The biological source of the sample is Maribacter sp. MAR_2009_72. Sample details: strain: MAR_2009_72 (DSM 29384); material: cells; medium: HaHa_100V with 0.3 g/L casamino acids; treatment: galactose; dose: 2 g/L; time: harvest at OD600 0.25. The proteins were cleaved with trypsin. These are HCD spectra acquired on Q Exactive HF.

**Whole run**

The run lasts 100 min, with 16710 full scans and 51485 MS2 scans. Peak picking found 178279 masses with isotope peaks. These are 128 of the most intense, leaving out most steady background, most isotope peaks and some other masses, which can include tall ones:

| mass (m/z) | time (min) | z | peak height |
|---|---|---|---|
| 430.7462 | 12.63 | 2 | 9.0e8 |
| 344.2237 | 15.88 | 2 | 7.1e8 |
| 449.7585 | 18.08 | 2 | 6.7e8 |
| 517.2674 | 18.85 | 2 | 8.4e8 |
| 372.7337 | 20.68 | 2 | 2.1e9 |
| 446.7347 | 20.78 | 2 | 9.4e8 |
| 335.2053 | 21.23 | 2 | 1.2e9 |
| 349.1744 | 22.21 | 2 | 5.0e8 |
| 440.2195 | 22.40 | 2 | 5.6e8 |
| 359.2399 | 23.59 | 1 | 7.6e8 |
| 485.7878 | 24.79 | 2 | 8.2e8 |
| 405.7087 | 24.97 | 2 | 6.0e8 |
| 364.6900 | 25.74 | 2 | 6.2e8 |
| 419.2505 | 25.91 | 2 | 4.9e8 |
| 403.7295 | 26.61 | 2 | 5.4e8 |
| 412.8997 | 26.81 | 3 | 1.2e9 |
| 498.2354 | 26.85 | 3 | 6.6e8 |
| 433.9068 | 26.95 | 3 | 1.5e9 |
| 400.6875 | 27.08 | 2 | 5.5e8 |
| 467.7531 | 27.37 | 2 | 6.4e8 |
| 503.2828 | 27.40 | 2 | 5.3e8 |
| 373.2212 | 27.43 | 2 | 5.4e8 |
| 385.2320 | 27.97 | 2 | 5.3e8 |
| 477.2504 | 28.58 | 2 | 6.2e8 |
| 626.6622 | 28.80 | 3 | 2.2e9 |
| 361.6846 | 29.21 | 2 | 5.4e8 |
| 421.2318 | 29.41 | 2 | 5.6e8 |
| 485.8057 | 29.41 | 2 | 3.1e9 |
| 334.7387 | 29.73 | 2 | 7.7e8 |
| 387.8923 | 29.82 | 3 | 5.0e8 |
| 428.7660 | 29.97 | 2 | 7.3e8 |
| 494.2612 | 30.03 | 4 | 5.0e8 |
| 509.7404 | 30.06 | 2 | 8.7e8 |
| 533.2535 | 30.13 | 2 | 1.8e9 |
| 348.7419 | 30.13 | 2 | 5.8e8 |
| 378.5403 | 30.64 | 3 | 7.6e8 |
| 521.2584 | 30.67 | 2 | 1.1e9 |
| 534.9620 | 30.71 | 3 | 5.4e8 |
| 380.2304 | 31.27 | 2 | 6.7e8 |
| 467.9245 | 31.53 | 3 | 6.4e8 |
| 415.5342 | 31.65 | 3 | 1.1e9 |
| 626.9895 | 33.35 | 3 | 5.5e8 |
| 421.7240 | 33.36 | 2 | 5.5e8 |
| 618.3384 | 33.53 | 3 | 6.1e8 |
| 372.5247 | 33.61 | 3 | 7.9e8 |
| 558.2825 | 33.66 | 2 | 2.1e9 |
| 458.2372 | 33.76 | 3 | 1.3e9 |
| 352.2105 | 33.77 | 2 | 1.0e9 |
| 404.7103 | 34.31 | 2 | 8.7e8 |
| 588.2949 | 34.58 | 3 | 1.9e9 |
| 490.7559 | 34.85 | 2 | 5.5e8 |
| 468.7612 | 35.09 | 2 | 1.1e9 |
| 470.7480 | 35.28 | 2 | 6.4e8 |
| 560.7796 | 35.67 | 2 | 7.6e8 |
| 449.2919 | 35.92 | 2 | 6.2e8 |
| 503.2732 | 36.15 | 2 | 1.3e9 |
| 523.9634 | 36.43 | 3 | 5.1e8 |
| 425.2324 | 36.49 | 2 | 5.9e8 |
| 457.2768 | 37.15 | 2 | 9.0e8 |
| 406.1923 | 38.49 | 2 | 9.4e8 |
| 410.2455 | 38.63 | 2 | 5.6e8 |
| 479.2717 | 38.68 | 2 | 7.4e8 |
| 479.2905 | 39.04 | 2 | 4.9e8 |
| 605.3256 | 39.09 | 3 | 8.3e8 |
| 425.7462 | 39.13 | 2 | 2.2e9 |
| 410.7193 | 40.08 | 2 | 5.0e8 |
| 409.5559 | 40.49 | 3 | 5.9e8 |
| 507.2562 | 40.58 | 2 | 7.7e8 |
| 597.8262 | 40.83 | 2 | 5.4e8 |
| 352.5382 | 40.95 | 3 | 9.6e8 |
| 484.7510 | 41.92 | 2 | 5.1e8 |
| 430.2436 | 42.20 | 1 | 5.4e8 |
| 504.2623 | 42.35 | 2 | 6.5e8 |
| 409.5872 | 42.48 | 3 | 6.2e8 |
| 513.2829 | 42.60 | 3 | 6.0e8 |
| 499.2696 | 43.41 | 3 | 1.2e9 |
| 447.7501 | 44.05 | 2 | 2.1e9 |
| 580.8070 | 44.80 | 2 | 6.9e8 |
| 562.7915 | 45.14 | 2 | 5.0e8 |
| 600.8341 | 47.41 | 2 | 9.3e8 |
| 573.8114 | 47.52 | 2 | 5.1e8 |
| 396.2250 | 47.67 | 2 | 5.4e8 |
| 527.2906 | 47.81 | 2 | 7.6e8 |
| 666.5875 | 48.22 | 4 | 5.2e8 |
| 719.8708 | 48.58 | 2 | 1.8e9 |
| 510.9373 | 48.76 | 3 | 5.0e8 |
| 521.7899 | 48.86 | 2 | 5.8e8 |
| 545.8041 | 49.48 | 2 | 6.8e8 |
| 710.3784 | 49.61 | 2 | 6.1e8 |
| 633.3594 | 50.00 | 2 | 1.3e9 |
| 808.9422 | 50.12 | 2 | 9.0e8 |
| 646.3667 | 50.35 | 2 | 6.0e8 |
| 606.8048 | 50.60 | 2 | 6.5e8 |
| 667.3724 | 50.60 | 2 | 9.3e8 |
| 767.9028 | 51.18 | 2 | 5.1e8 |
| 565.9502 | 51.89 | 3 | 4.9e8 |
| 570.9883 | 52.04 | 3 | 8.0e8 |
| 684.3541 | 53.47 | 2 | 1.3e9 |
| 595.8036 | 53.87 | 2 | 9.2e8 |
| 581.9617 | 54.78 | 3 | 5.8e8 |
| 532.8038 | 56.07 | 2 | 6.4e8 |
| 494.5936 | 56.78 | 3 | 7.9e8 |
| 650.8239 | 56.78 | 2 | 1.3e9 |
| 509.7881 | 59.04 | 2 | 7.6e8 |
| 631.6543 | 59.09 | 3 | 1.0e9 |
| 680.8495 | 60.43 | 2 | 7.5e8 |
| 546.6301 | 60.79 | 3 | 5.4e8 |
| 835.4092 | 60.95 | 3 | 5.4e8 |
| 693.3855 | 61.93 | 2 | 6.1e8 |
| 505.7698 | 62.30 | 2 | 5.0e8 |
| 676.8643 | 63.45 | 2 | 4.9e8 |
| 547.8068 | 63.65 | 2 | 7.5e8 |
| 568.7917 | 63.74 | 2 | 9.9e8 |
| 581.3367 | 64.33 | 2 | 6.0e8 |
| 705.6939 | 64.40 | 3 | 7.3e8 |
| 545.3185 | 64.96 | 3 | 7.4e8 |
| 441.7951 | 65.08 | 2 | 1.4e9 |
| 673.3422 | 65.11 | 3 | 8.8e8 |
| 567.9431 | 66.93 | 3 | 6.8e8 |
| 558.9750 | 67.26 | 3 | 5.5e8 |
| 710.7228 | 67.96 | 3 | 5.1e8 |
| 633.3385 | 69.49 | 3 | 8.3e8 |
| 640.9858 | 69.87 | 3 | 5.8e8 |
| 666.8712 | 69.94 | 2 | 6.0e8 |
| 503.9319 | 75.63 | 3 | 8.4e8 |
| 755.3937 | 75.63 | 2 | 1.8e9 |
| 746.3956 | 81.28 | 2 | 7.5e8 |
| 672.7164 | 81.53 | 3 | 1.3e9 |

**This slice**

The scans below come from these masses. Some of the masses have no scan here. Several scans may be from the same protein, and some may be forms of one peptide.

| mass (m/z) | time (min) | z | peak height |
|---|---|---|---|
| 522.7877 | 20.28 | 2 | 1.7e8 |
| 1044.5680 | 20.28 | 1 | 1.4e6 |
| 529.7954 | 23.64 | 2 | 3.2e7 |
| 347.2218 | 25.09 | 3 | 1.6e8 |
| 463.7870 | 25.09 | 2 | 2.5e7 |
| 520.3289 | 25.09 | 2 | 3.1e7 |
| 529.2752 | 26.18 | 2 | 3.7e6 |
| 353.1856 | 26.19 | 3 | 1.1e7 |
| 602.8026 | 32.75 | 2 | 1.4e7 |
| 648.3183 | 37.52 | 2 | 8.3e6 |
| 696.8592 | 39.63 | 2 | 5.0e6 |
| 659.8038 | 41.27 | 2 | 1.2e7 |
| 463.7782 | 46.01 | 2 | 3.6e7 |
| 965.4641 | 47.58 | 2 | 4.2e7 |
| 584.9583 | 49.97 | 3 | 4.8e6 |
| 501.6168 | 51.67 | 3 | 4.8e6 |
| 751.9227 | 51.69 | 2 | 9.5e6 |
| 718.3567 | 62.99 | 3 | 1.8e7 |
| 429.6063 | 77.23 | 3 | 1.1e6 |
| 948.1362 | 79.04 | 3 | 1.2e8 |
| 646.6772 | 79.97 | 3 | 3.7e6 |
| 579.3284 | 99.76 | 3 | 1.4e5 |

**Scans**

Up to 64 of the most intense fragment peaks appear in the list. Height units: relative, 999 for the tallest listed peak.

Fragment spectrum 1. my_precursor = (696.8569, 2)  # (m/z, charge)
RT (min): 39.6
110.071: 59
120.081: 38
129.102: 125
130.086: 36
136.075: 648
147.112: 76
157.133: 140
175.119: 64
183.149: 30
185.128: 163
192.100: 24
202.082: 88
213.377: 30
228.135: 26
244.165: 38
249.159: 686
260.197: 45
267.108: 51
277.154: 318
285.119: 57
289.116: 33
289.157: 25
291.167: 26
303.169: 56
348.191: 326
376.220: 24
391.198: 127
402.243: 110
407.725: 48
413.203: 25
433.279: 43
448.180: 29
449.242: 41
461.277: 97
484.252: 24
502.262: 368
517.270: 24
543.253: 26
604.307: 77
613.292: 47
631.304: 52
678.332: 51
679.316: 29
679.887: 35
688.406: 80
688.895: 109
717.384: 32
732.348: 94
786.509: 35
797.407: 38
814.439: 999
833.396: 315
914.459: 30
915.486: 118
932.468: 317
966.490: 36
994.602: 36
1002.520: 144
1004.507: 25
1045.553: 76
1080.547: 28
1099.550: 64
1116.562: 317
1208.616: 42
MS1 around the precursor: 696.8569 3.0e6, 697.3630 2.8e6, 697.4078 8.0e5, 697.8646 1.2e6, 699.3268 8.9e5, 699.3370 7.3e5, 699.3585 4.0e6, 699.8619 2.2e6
Sequence: YINSTPISDINR
Probability correct: 0.99
Could also be: -
Fragment ions: y1 +R at 175.119 | y2 +N at 289.157 | y3 +I at 402.243 | y4 +D at 517.270 | y5 +S at 604.307 | y6 +I at 717.384 | y7 +P at 814.439 | y7 2+ at 407.725 | y8 +T at 915.486 | y9 +S at 1002.520 | y10 +N at 1116.562 | b2 +YI at 277.154 | b3 +N at 391.198 | y7-NH3 at 797.407 | y8-H2O 2+ at 449.242 | y10-NH3 at 1099.550 | a2 at 249.159 | internal NS at 202.082 | internal IN at 228.135 | internal PISD at 413.203 | immonium Y at 136.075
Apparently also in the isolation window: AIYIVTTEPNSGK [z=2] - y1 at 147.112 | b2 at 185.128 | y3 at 291.167 | b3 at 348.191 | b4 at 461.277 | y5 at 502.262 | y6 at 631.304 | y7 at 732.348 | y8 at 833.396 | y9 at 932.468 | y10 at 1045.553 | y11 at 1208.616

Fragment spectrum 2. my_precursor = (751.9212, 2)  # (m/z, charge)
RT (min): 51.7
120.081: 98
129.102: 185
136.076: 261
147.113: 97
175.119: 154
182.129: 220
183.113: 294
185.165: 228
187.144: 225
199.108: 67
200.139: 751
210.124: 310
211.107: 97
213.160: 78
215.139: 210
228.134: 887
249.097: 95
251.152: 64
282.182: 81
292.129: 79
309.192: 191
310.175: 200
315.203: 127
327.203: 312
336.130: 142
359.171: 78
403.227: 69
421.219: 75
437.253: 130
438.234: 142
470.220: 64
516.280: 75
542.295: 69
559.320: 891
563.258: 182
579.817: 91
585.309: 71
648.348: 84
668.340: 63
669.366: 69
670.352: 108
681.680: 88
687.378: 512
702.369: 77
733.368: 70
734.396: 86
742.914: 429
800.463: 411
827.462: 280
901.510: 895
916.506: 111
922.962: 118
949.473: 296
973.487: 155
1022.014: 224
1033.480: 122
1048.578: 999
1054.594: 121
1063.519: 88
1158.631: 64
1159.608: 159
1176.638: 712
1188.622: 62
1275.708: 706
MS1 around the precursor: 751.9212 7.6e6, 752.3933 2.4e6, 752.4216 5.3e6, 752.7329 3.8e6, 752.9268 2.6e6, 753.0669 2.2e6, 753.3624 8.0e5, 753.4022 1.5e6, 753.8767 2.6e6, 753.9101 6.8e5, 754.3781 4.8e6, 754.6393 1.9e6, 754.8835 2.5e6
Sequence: QVVQFTIQPSSLR
Probability correct: 0.99
Could also be: -
Fragment ions: y1 +R at 175.119 | y5 at 559.320 | y6 +Q at 687.378 | y7 +I at 800.463 | y8 +T at 901.510 | y9 +F at 1048.578 | y10 +Q at 1176.638 | y11 +V at 1275.708 | b2 +QV at 228.134 | b3 +V at 327.203 | y5-NH3 at 542.295 | y6-H2O at 669.366 | y6-NH3 at 670.352 | y9-NH3 2+ at 516.280 | y10-H2O at 1158.631 | y10-NH3 at 1159.608 | y10-H2O 2+ at 579.817 | b2-H2O at 210.124 | b2-NH3 at 211.107 | b3-H2O at 309.192 | b3-NH3 at 310.175 | b4-H2O at 437.253 | b4-NH3 at 438.234 | b5-NH3 at 585.309 | a2 at 200.139 | parent-H2O 2+ at 742.914 | internal TI-CO at 187.144 | internal TI at 215.139 | immonium F at 120.081

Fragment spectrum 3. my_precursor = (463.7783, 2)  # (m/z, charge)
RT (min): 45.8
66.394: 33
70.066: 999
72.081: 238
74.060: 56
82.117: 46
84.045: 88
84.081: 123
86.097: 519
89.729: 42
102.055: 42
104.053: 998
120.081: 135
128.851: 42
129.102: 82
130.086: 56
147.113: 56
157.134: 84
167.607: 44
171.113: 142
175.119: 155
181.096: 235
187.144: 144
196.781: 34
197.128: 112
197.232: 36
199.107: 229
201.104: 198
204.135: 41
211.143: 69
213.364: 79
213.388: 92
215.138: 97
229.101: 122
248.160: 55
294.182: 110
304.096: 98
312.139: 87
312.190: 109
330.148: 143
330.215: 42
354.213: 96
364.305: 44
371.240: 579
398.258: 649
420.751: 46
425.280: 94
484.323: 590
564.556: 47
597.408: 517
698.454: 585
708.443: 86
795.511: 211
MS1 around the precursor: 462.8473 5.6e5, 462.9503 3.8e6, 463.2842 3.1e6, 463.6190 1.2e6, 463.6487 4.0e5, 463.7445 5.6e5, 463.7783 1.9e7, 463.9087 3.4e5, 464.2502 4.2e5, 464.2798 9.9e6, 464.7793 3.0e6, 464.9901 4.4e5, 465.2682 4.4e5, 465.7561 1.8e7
Sequence: MPTIIPVR
Probability correct: 0.99
Could also be: -
Fragment ions: y1 +R at 175.119 | y3 +PV at 371.240 | y4 +I at 484.323 | y5 +I at 597.408 | y6 +T at 698.454 | y7 +P at 795.511 | y7 2+ at 398.258 | b2 +MP at 229.101 | b3 +T at 330.148 | y3-NH3 at 354.213 | b3-H2O at 312.139 | a2 at 201.104 | internal PT-CO at 171.113 | internal PT-H2O at 181.096 | internal TI-CO at 187.144 | internal PV at 197.128 | internal PT at 199.107 | internal IP at 211.143 | internal TI at 215.138 | internal PTI-H2O at 294.182 | internal PTI at 312.190 | immonium P at 70.066 | immonium V at 72.081 | immonium T at 74.060 | immonium L/I at 86.097 | immonium M at 104.053

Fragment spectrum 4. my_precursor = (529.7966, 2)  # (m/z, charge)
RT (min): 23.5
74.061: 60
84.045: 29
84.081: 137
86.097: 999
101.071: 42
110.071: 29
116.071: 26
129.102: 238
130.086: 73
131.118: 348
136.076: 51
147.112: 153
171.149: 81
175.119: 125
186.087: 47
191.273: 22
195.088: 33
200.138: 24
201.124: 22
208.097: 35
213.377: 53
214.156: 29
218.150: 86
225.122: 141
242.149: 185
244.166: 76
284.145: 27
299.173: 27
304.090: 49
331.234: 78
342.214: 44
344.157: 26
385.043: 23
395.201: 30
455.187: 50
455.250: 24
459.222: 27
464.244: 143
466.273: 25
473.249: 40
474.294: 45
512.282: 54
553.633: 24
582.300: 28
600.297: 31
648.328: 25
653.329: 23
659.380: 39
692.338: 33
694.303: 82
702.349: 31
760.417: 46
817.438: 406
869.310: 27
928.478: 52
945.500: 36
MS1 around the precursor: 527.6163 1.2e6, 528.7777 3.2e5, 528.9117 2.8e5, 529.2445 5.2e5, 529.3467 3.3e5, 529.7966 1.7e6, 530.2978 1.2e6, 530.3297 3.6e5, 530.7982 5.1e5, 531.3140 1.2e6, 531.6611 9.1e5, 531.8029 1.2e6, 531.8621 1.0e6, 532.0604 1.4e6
Sequence: LQGTNAE(me)LAK
Probability correct: 0.90
Could also be: -
Source protein: Succinate--CoA ligase [ADP-forming] subunit beta (sucC, A0A1H4PDT6, Maribacter dokdonensis)
Fragment ions: y1 +K at 147.112 | y2 +A at 218.150 | y3 +L at 331.234 | y4 +E(me) at 474.294 | y6 +NA at 659.380 | y7 +T at 760.417 | y8 +G at 817.438 | y9 +Q at 945.500 | y9 2+ at 473.249 | b2 +LQ at 242.149 | b3 +G at 299.173 | y1-H2O at 129.102 | y1-NH3 at 130.086 | y2-H2O at 200.138 | y2-NH3 at 201.124 | y9-NH3 at 928.478 | y9-H2O 2+ at 464.244 | b2-NH3 at 225.122 | a2 at 214.156 | internal QG at 186.087 | internal GTNA at 344.157 | immonium T at 74.061 | immonium Q-NH3 at 84.045 | immonium K-NH3 at 84.081 | immonium L/I at 86.097 | immonium Q at 101.071

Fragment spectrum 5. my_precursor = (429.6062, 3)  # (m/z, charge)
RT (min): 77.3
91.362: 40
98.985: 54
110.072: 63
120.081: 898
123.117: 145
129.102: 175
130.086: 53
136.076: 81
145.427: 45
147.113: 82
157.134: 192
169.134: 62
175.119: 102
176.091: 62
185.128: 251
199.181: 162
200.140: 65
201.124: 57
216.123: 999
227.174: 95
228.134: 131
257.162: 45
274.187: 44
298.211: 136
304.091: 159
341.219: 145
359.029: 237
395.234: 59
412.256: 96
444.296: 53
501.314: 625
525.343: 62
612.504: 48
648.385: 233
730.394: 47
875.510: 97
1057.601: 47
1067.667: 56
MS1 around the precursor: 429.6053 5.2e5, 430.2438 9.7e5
Sequence: AILINIFGGIVR selected as M+1
Probability correct: 0.99
Could also be: -
Source protein: Succinate--CoA ligase [ADP-forming] subunit beta (sucC, A0A1H4PDT6, Maribacter dokdonensis)
Fragment ions: y1 +R at 175.119 | y2 +V at 274.187 | y4 +GI at 444.296 | y5 +G at 501.314 | y6 +F at 648.385 | y8 +NI at 875.510 | b2 +AI at 185.128 | b3 +L at 298.211 | b5 +IN at 525.343 | y2-NH3 at 257.162 | a2 at 157.134 | internal IL-CO at 199.181 | internal IN-CO at 200.140 | internal IL at 227.174 | internal IN at 228.134 | internal LIN at 341.219 | immonium F at 120.081

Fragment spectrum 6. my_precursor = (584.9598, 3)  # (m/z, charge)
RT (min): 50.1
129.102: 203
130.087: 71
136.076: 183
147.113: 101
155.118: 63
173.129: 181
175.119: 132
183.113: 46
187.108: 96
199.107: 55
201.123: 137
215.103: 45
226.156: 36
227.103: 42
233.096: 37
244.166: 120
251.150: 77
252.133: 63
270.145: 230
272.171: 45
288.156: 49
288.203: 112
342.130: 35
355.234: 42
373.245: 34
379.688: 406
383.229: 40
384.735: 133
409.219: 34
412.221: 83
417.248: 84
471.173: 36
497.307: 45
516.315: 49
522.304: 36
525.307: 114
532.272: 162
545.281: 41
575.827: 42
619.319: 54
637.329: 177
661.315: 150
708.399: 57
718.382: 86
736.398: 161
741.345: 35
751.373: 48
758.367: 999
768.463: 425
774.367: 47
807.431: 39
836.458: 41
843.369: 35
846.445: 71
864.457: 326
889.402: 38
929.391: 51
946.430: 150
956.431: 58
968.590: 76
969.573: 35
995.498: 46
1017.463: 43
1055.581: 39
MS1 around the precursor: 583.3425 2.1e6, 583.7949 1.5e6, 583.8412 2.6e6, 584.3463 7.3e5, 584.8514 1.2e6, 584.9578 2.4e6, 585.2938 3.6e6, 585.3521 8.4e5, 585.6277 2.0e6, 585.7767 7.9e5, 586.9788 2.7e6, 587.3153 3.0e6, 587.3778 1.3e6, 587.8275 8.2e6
Sequence: IHTGIDVAGMPEDELR
Probability correct: 0.99
Could also be: -
Fragment ions: y1 +R at 175.119 | y2 +L at 288.203 | y3 +E at 417.248 | y4 +D at 532.272 | y5 +E at 661.315 | y6 +P at 758.367 | y6 2+ at 379.688 | y7 +M at 889.402 | y8 +G at 946.430 | y9 +A at 1017.463 | b2 +IH at 251.150 | b4 +TG at 409.219 | b5 +I at 522.304 | b6 +D at 637.329 | b7 +V at 736.398 | b8 +A at 807.431 | b9 +G at 864.457 | b10 +M at 995.498 | y6-NH3 at 741.345 | b6-H2O at 619.319 | b7-H2O at 718.382 | b9-H2O at 846.445 | a7 at 708.399 | a9 at 836.458 | internal DV-CO at 187.108 | internal PE-CO at 199.107 | internal DV at 215.103 | internal PE at 227.103 | internal PED at 342.130 | internal PEDE at 471.173

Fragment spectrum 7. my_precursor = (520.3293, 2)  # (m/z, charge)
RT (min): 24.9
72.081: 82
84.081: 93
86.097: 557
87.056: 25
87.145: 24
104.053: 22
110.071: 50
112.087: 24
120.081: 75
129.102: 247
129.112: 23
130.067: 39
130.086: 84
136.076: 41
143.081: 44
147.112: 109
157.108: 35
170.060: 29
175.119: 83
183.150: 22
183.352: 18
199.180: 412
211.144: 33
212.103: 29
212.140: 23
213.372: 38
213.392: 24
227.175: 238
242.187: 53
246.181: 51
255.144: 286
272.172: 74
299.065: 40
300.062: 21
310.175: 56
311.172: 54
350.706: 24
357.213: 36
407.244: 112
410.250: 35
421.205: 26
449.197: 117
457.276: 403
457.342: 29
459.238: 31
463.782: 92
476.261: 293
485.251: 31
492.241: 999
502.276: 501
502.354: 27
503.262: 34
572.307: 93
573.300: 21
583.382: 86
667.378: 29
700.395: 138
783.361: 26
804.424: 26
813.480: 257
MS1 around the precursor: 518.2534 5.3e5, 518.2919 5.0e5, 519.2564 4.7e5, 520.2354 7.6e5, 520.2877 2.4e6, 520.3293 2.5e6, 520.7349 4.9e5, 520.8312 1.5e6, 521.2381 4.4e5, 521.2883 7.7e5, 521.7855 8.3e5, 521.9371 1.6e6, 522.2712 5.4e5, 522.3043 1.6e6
Sequence: IILKDPNVK
Probability correct: 0.99
Could also be: -
Source protein: Succinate--CoA ligase [ADP-forming] subunit beta (sucC, A0A1H4PDT6, Maribacter dokdonensis)
Fragment ions: y1 +K at 147.112 | y2 +V at 246.181 | y4 +PN at 457.276 | y5 +D at 572.307 | y6 +K at 700.395 | y6 2+ at 350.706 | y7 +L at 813.480 | y7 2+ at 407.244 | y8 2+ +I at 463.782 | b2 +II at 227.175 | b5 +LKD at 583.382 | y1-H2O at 129.102 | y1-NH3 at 130.086 | a2 at 199.180 | internal PN at 212.103 | internal LK at 242.187 | internal PNV at 311.172 | internal LKD at 357.213 | immonium V at 72.081 | immonium K-NH3 at 84.081 | immonium L/I at 86.097 | immonium N at 87.056

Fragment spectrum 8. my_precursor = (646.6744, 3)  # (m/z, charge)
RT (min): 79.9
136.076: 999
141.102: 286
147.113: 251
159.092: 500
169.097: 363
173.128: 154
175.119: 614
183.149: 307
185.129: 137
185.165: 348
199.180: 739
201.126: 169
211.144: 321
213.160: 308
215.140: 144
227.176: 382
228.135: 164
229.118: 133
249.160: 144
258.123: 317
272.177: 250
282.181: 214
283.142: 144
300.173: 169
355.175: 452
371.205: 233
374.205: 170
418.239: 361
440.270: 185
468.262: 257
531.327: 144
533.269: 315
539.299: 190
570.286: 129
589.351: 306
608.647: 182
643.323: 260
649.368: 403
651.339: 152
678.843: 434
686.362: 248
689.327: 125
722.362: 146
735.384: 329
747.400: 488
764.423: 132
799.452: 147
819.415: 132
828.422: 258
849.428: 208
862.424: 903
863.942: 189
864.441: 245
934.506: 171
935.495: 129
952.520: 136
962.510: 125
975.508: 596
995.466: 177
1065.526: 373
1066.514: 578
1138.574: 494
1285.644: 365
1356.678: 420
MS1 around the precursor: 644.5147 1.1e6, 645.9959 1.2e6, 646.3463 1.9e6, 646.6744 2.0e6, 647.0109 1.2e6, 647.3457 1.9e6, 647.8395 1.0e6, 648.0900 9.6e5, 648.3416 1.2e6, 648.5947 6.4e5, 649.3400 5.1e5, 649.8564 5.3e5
Sequence: LPAWIAFYIDTLDKDR selected as M+1
Probability correct: 0.99
Could also be: -
Fragment ions: y1 +R at 175.119 | y3 +KD at 418.239 | y4 +D at 533.269 | y6 +TL at 747.400 | y6 2+ at 374.205 | y7 +D at 862.424 | y8 +I at 975.508 | y9 +Y at 1138.574 | y10 +F at 1285.644 | y10 2+ at 643.323 | y11 +A at 1356.678 | y11 2+ at 678.843 | y12 2+ +I at 735.384 | y13 2+ +W at 828.422 | y14 2+ +A at 863.942 | y15 3+ +P at 608.647 | b2 +LP at 211.144 | b3 +A at 282.181 | b4 +W at 468.262 | b7 +IAF at 799.452 | b8 +Y at 962.510 | y13-H2O 2+ at 819.415 | a2 at 183.149 | internal PA-CO at 141.102 | internal PA at 169.097 | internal IA at 185.129 | internal TL at 215.140 | internal ID at 229.118 | internal AW at 258.123 | internal WI-CO at 272.177 | internal WI at 300.173 | internal PAW at 355.175 | internal AWI at 371.205 | internal PAWIA at 539.299 | internal PAWIAF at 686.362 | immonium Y at 136.076 | immonium W at 159.092 | y14 2+ isotope at 864.441

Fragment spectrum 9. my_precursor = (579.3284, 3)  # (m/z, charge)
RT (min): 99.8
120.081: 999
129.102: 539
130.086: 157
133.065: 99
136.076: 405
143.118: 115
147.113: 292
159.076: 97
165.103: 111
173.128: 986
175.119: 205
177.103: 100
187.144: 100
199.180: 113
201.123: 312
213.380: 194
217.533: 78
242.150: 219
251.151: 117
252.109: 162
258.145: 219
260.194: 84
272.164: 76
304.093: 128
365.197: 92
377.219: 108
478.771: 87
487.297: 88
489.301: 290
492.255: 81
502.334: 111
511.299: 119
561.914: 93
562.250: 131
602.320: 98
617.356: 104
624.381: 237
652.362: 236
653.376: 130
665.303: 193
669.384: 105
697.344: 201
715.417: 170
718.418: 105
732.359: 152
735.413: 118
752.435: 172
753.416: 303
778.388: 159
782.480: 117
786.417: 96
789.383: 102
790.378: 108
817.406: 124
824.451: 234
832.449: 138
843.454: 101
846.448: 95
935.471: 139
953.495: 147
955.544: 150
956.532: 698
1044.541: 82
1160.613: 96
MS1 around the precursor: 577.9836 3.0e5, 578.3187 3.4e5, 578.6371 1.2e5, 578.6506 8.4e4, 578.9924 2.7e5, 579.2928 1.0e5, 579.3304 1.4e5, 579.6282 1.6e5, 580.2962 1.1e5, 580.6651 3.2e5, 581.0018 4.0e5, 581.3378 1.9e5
Sequence: LQIKDAIEATYGVSVK selected as M+1
Probability correct: 0.99
Could also be: -
Fragment ions: y1 +K at 147.113 | y5 at 489.301 | y6 +Y at 652.362 | y7 +T at 753.416 | y8 +A at 824.451 | y9 +E at 953.495 | b2 +LQ at 242.150 | b7 at 782.480 | y1-H2O at 129.102 | y1-NH3 at 130.086 | b15-NH3 2+ at 786.417 | immonium Y at 136.076

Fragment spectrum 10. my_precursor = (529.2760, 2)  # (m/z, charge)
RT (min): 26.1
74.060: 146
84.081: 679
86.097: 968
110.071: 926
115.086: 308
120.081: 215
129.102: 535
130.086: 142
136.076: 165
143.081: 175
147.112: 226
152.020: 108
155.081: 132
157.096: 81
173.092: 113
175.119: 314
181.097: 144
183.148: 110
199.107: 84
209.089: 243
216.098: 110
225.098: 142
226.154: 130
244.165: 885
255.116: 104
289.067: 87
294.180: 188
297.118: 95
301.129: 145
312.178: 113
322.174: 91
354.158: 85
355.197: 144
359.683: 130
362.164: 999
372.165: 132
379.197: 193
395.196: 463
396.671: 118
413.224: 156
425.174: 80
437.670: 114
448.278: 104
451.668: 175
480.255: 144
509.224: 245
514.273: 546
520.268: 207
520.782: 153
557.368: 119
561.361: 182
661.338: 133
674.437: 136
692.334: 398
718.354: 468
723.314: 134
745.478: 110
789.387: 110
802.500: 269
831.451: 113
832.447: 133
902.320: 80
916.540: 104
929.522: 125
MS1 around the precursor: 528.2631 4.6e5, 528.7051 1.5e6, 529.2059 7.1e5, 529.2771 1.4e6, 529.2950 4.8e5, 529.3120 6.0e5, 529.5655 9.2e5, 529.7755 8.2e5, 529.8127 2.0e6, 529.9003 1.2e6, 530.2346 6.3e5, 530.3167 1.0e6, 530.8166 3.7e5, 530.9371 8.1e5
Sequence: EPIGFTTHR
Probability correct: 0.99
Could also be: -
Fragment ions: y1 +R at 175.119 | y2 +H at 312.178 | y3 +T at 413.224 | y4 +T at 514.273 | y5 +F at 661.338 | y6 +G at 718.354 | y6 2+ at 359.683 | y7 +I at 831.451 | b2-H2O at 209.089 | b3-H2O at 322.174 | b4-H2O at 379.197 | a2 at 199.107 | parent-H2O 2+ at 520.268 | immonium T at 74.060 | immonium L/I at 86.097 | immonium H at 110.071 | immonium F at 120.081
Apparently also in the isolation window: AANGAIIVTTK [z=2] - b2 at 143.081 | y1 at 147.112 | y4 at 448.278 | y5 at 561.361 | y7 at 745.478 | y8 at 802.500 | y9 at 916.540

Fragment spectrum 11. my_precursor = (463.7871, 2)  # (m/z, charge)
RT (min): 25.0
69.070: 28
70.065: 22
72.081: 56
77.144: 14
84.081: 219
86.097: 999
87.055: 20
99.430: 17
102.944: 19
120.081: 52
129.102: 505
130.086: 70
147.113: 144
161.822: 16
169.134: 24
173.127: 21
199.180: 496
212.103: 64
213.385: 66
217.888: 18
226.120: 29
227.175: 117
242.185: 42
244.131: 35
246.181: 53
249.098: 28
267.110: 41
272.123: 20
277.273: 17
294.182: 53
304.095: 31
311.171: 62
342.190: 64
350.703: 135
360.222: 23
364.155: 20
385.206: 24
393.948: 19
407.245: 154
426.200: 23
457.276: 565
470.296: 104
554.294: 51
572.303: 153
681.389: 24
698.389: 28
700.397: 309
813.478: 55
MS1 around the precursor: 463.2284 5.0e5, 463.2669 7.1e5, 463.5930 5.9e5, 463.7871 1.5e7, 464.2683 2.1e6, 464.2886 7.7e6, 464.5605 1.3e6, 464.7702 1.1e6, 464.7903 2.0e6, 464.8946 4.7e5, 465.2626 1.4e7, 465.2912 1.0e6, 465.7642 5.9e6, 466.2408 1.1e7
Against scan 7, this peptide measures about 113.08 Da lighter. The two peak together, so the shorter may have broken off the longer in the ion source. Shared peaks include scan 7's y1, y2, y4, y5, y6, y6 2+, y7 and y7 2+. Shifted by that mass: scan 7's b5 to 470.296 (b4 here).
Sequence: ILKDPNVK
Probability correct: 0.99
Could also be: -
Source protein: Succinate--CoA ligase [ADP-forming] subunit beta (sucC, A0A1H4PDT6, Maribacter dokdonensis)
Fragment ions: y1 +K at 147.113 | y2 +V at 246.181 | y3 +N at 360.222 | y4 +P at 457.276 | y5 +D at 572.303 | y6 +K at 700.397 | y6 2+ at 350.703 | y7 +L at 813.478 | y7 2+ at 407.245 | b2 +IL at 227.175 | b4 +KD at 470.296 | b6 +PN at 681.389 | y1-H2O at 129.102 | y1-NH3 at 130.086 | y5-H2O at 554.294 | y6-NH3 2+ at 342.190 | a2 at 199.180 | internal PN at 212.103 | internal LK at 242.185 | internal KD at 244.131 | internal PNV at 311.171 | internal DPNV at 426.200 | immonium P at 70.065 | immonium V at 72.081 | immonium K-NH3 at 84.081 | immonium L/I at 86.097 | immonium N at 87.055

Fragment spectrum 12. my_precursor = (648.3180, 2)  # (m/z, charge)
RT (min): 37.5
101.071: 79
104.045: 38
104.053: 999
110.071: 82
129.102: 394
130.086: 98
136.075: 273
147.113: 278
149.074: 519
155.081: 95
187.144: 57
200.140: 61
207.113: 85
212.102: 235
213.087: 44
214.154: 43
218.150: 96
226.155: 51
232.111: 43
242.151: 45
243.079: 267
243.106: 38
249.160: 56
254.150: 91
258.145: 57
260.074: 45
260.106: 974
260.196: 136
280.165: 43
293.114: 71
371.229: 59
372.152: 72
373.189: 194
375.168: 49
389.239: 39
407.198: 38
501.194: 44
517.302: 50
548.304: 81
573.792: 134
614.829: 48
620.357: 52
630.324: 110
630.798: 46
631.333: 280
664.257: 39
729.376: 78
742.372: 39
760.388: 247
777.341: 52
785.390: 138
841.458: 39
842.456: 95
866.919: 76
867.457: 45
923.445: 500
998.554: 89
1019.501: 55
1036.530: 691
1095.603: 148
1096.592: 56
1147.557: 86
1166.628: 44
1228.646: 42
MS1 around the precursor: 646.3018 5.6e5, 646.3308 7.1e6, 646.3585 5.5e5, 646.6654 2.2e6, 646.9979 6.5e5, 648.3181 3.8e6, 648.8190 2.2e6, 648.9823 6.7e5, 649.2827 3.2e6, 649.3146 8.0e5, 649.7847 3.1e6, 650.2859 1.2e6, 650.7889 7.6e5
Sequence: MQLYENQEIK
Probability correct: 0.99
Could also be: -
Fragment ions: y1 +K at 147.113 | y2 +I at 260.196 | y3 +E at 389.239 | y4 +Q at 517.302 | y6 +EN at 760.388 | y7 +Y at 923.445 | y8 +L at 1036.530 | b2 +MQ at 260.106 | b3 +L at 373.189 | y1-H2O at 129.102 | y1-NH3 at 130.086 | y3-H2O at 371.229 | y6-H2O at 742.372 | y8-NH3 at 1019.501 | y9-NH3 at 1147.557 | y9-H2O 2+ at 573.792 | b2-NH3 at 243.079 | a2 at 232.111 | internal QL-CO at 214.154 | internal QL at 242.151 | internal NQ at 243.106 | internal YE at 293.114 | internal ENQ at 372.152 | internal ENQE at 501.194 | immonium Q at 101.071 | immonium M at 104.053 | immonium Y at 136.075

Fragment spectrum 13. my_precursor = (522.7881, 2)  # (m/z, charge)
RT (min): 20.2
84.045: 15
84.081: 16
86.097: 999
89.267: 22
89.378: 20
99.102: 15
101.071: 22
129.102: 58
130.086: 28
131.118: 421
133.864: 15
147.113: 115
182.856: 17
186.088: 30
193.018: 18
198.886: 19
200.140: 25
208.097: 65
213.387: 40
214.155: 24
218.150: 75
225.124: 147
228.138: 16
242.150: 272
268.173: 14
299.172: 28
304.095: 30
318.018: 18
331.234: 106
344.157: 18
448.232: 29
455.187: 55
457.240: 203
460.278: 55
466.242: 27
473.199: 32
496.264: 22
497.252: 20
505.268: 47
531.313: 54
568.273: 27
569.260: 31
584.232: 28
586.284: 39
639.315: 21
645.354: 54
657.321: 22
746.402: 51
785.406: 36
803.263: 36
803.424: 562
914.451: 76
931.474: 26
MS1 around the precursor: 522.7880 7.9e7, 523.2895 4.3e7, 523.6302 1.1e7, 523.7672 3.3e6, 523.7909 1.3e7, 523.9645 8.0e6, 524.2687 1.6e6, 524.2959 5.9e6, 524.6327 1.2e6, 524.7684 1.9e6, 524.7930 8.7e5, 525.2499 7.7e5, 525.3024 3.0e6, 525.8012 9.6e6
Compared with scan 4, the neutral mass is about 14.02 Da lighter. Shared peaks include scan 4's b2, b3, y1, y2 and y3. Moved by the same mass: scan 4's y4 to 460.278, y6 to 645.354, y7 to 746.402, y8 to 803.424, y9 to 931.474.
Sequence: LQGTNAELAK
Probability correct: 0.99
Could also be: -
Source protein: Succinate--CoA ligase [ADP-forming] subunit beta (sucC, A0A1H4PDT6, Maribacter dokdonensis)
Fragment ions: y1 +K at 147.113 | y2 +A at 218.150 | y3 +L at 331.234 | y4 +E at 460.278 | y5 +A at 531.313 | y6 +N at 645.354 | y7 +T at 746.402 | y8 +G at 803.424 | y9 +Q at 931.474 | y9 2+ at 466.242 | b2 +LQ at 242.150 | b3 +G at 299.172 | y1-H2O at 129.102 | y1-NH3 at 130.086 | y2-H2O at 200.140 | y8-H2O at 785.406 | y9-NH3 at 914.451 | y9-H2O 2+ at 457.240 | b2-NH3 at 225.124 | b6-NH3 at 568.273 | a2 at 214.155 | internal QG at 186.088 | internal GTNA at 344.157 | immonium E-H2O at 84.045 | immonium K-NH3 at 84.081 | immonium L/I at 86.097 | immonium Q at 101.071

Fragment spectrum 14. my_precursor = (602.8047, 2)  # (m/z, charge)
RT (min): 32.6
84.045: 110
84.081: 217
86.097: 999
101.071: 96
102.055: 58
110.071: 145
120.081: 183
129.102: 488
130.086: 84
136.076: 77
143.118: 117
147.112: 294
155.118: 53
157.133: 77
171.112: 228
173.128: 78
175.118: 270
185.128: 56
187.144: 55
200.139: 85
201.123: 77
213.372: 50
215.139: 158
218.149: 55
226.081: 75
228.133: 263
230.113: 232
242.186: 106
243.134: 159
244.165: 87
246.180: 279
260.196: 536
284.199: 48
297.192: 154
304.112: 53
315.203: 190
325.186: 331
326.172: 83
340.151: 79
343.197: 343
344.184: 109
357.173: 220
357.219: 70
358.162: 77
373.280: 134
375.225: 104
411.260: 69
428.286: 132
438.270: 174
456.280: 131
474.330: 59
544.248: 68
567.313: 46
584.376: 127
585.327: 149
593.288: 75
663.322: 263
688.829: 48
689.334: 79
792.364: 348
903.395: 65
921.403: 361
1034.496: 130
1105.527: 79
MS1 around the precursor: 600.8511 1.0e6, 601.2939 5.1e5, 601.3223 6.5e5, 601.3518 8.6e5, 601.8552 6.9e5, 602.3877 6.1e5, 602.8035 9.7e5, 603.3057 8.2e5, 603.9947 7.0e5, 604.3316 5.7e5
Sequence: VAIEEGSNMVR
Probability correct: 0.99
Could also be: -
Fragment ions: y1 +R at 175.118 | y6 at 663.322 | y7 +E at 792.364 | y8 +E at 921.403 | y9 +I at 1034.496 | y10 +A at 1105.527 | b2 +VA at 171.112 | b3 +I at 284.199 | y8-H2O at 903.395 | a2 at 143.118 | immonium E-H2O at 84.045 | immonium L/I at 86.097 | immonium E at 102.055

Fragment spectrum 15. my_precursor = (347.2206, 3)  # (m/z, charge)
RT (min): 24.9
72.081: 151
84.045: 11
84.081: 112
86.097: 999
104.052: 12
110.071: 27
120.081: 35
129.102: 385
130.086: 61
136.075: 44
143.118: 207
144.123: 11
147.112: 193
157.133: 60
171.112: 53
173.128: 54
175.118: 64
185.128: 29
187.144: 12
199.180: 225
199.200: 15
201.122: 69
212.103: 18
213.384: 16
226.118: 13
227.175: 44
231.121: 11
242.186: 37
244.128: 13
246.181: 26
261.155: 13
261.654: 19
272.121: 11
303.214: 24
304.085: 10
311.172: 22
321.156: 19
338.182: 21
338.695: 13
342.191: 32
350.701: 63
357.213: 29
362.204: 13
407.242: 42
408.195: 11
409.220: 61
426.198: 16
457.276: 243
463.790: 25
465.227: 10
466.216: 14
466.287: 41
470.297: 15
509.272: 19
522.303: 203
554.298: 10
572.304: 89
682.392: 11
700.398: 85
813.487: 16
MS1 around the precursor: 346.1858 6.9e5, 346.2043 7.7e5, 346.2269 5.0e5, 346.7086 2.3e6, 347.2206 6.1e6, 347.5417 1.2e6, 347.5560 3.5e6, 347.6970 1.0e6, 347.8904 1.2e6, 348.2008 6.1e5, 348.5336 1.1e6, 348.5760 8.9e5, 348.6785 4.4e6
The same neutral mass as scan 7, in a different charge state and at about the same time. Recurring here: scan 7's y2, y4, y5, y6, y6 2+, y7, y7 2+ and y8 2+.
Sequence: IILKDPNVK
Probability correct: 0.99
Could also be: -
Source protein: Succinate--CoA ligase [ADP-forming] subunit beta (sucC, A0A1H4PDT6, Maribacter dokdonensis)
Fragment ions: y1 +K at 147.112 | y2 +V at 246.181 | y4 +PN at 457.276 | y5 +D at 572.304 | y6 +K at 700.398 | y6 2+ at 350.701 | y7 +L at 813.487 | y7 2+ at 407.242 | y8 2+ +I at 463.790 | b2 +II at 227.175 | y1-H2O at 129.102 | y1-NH3 at 130.086 | y5-H2O at 554.298 | y6-H2O at 682.392 | y6-NH3 2+ at 342.191 | a2 at 199.180 | internal PN at 212.103 | internal LK at 242.186 | internal KD at 244.128 | internal PNV at 311.172 | internal LKD at 357.213 | internal DPNV at 426.198 | internal ILKD at 470.297 | immonium V at 72.081 | immonium K-NH3 at 84.081 | immonium L/I at 86.097

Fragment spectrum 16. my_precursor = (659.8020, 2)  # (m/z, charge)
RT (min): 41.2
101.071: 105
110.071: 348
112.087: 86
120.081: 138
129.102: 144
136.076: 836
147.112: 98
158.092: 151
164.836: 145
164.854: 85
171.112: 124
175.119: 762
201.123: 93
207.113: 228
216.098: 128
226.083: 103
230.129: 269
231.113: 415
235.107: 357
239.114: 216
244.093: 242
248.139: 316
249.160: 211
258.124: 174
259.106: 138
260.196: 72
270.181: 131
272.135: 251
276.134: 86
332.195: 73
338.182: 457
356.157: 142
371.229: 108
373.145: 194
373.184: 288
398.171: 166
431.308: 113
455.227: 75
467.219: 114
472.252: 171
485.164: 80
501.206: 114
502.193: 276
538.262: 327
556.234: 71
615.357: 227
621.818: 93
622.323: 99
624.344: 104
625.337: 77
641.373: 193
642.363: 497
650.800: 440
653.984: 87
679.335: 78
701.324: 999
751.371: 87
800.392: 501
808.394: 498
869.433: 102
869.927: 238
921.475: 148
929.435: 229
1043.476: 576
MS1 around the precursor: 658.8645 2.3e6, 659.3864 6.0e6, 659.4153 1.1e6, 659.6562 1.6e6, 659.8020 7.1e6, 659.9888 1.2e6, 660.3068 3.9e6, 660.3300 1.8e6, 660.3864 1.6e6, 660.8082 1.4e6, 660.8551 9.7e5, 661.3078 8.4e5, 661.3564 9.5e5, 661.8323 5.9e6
Sequence: QFNEVYAEYR
Probability correct: 0.90
Could also be: -
Fragment ions: y1 +R at 175.119 | y2 +Y at 338.182 | y3 +E at 467.219 | y4 +A at 538.262 | y5 +Y at 701.324 | y6 +V at 800.392 | y7 +E at 929.435 | y8 +N at 1043.476 | b2 +QF at 276.134 | y1-NH3 at 158.092 | b2-H2O at 258.124 | b2-NH3 at 259.106 | b4-H2O at 501.206 | b4-NH3 at 502.193 | a1 at 101.071 | a2 at 248.139 | parent-H2O 2+ at 650.800 | internal YA-CO at 207.113 | internal NE-CO at 216.098 | internal NE-H2O at 226.083 | internal YA at 235.107 | internal NE at 244.093 | immonium R-NH3 at 112.087 | immonium F at 120.081 | immonium Y at 136.076

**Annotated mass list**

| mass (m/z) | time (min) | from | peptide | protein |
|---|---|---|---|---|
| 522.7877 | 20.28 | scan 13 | LQGTNAELAK | sucC |
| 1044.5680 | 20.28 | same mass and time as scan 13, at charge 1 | LQGTNAELAK | sucC |
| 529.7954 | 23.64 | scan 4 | LQGTNAE(me)LAK | sucC |
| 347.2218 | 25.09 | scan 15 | IILKDPNVK | sucC |
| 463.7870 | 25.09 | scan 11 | ILKDPNVK | sucC |
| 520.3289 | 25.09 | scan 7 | IILKDPNVK | sucC |
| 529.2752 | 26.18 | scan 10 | EPIGFTTHR | - |
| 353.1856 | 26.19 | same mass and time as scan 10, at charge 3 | EPIGFTTHR | - |
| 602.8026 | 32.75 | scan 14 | VAIEEGSNMVR | - |
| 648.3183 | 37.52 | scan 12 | MQLYENQEIK | - |
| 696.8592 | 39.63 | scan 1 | YINSTPISDINR | - |
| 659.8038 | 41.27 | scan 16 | QFNEVYAEYR | - |
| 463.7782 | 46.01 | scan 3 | MPTIIPVR | - |
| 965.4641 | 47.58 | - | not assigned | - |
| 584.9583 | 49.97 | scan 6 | IHTGIDVAGMPEDELR | - |
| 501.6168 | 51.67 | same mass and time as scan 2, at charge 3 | QVVQFTIQPSSLR | - |
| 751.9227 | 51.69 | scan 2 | QVVQFTIQPSSLR | - |
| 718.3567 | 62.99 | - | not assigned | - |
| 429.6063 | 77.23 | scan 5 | AILINIFGGIVR selected as M+1 | sucC |
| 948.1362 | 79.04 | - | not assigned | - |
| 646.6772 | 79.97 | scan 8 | LPAWIAFYIDTLDKDR selected as M+1 | - |
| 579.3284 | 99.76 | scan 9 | LQIKDAIEATYGVSVK selected as M+1 | - |

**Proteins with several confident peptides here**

- Scans 4, 5, 7, 11, 13 and 15: 4 peptides of Succinate--CoA ligase [ADP-forming] subunit beta (sucC, A0A1H4PDT6, Maribacter dokdonensis). These scans cover residues 313-333 and 360-369 of its 397 residues.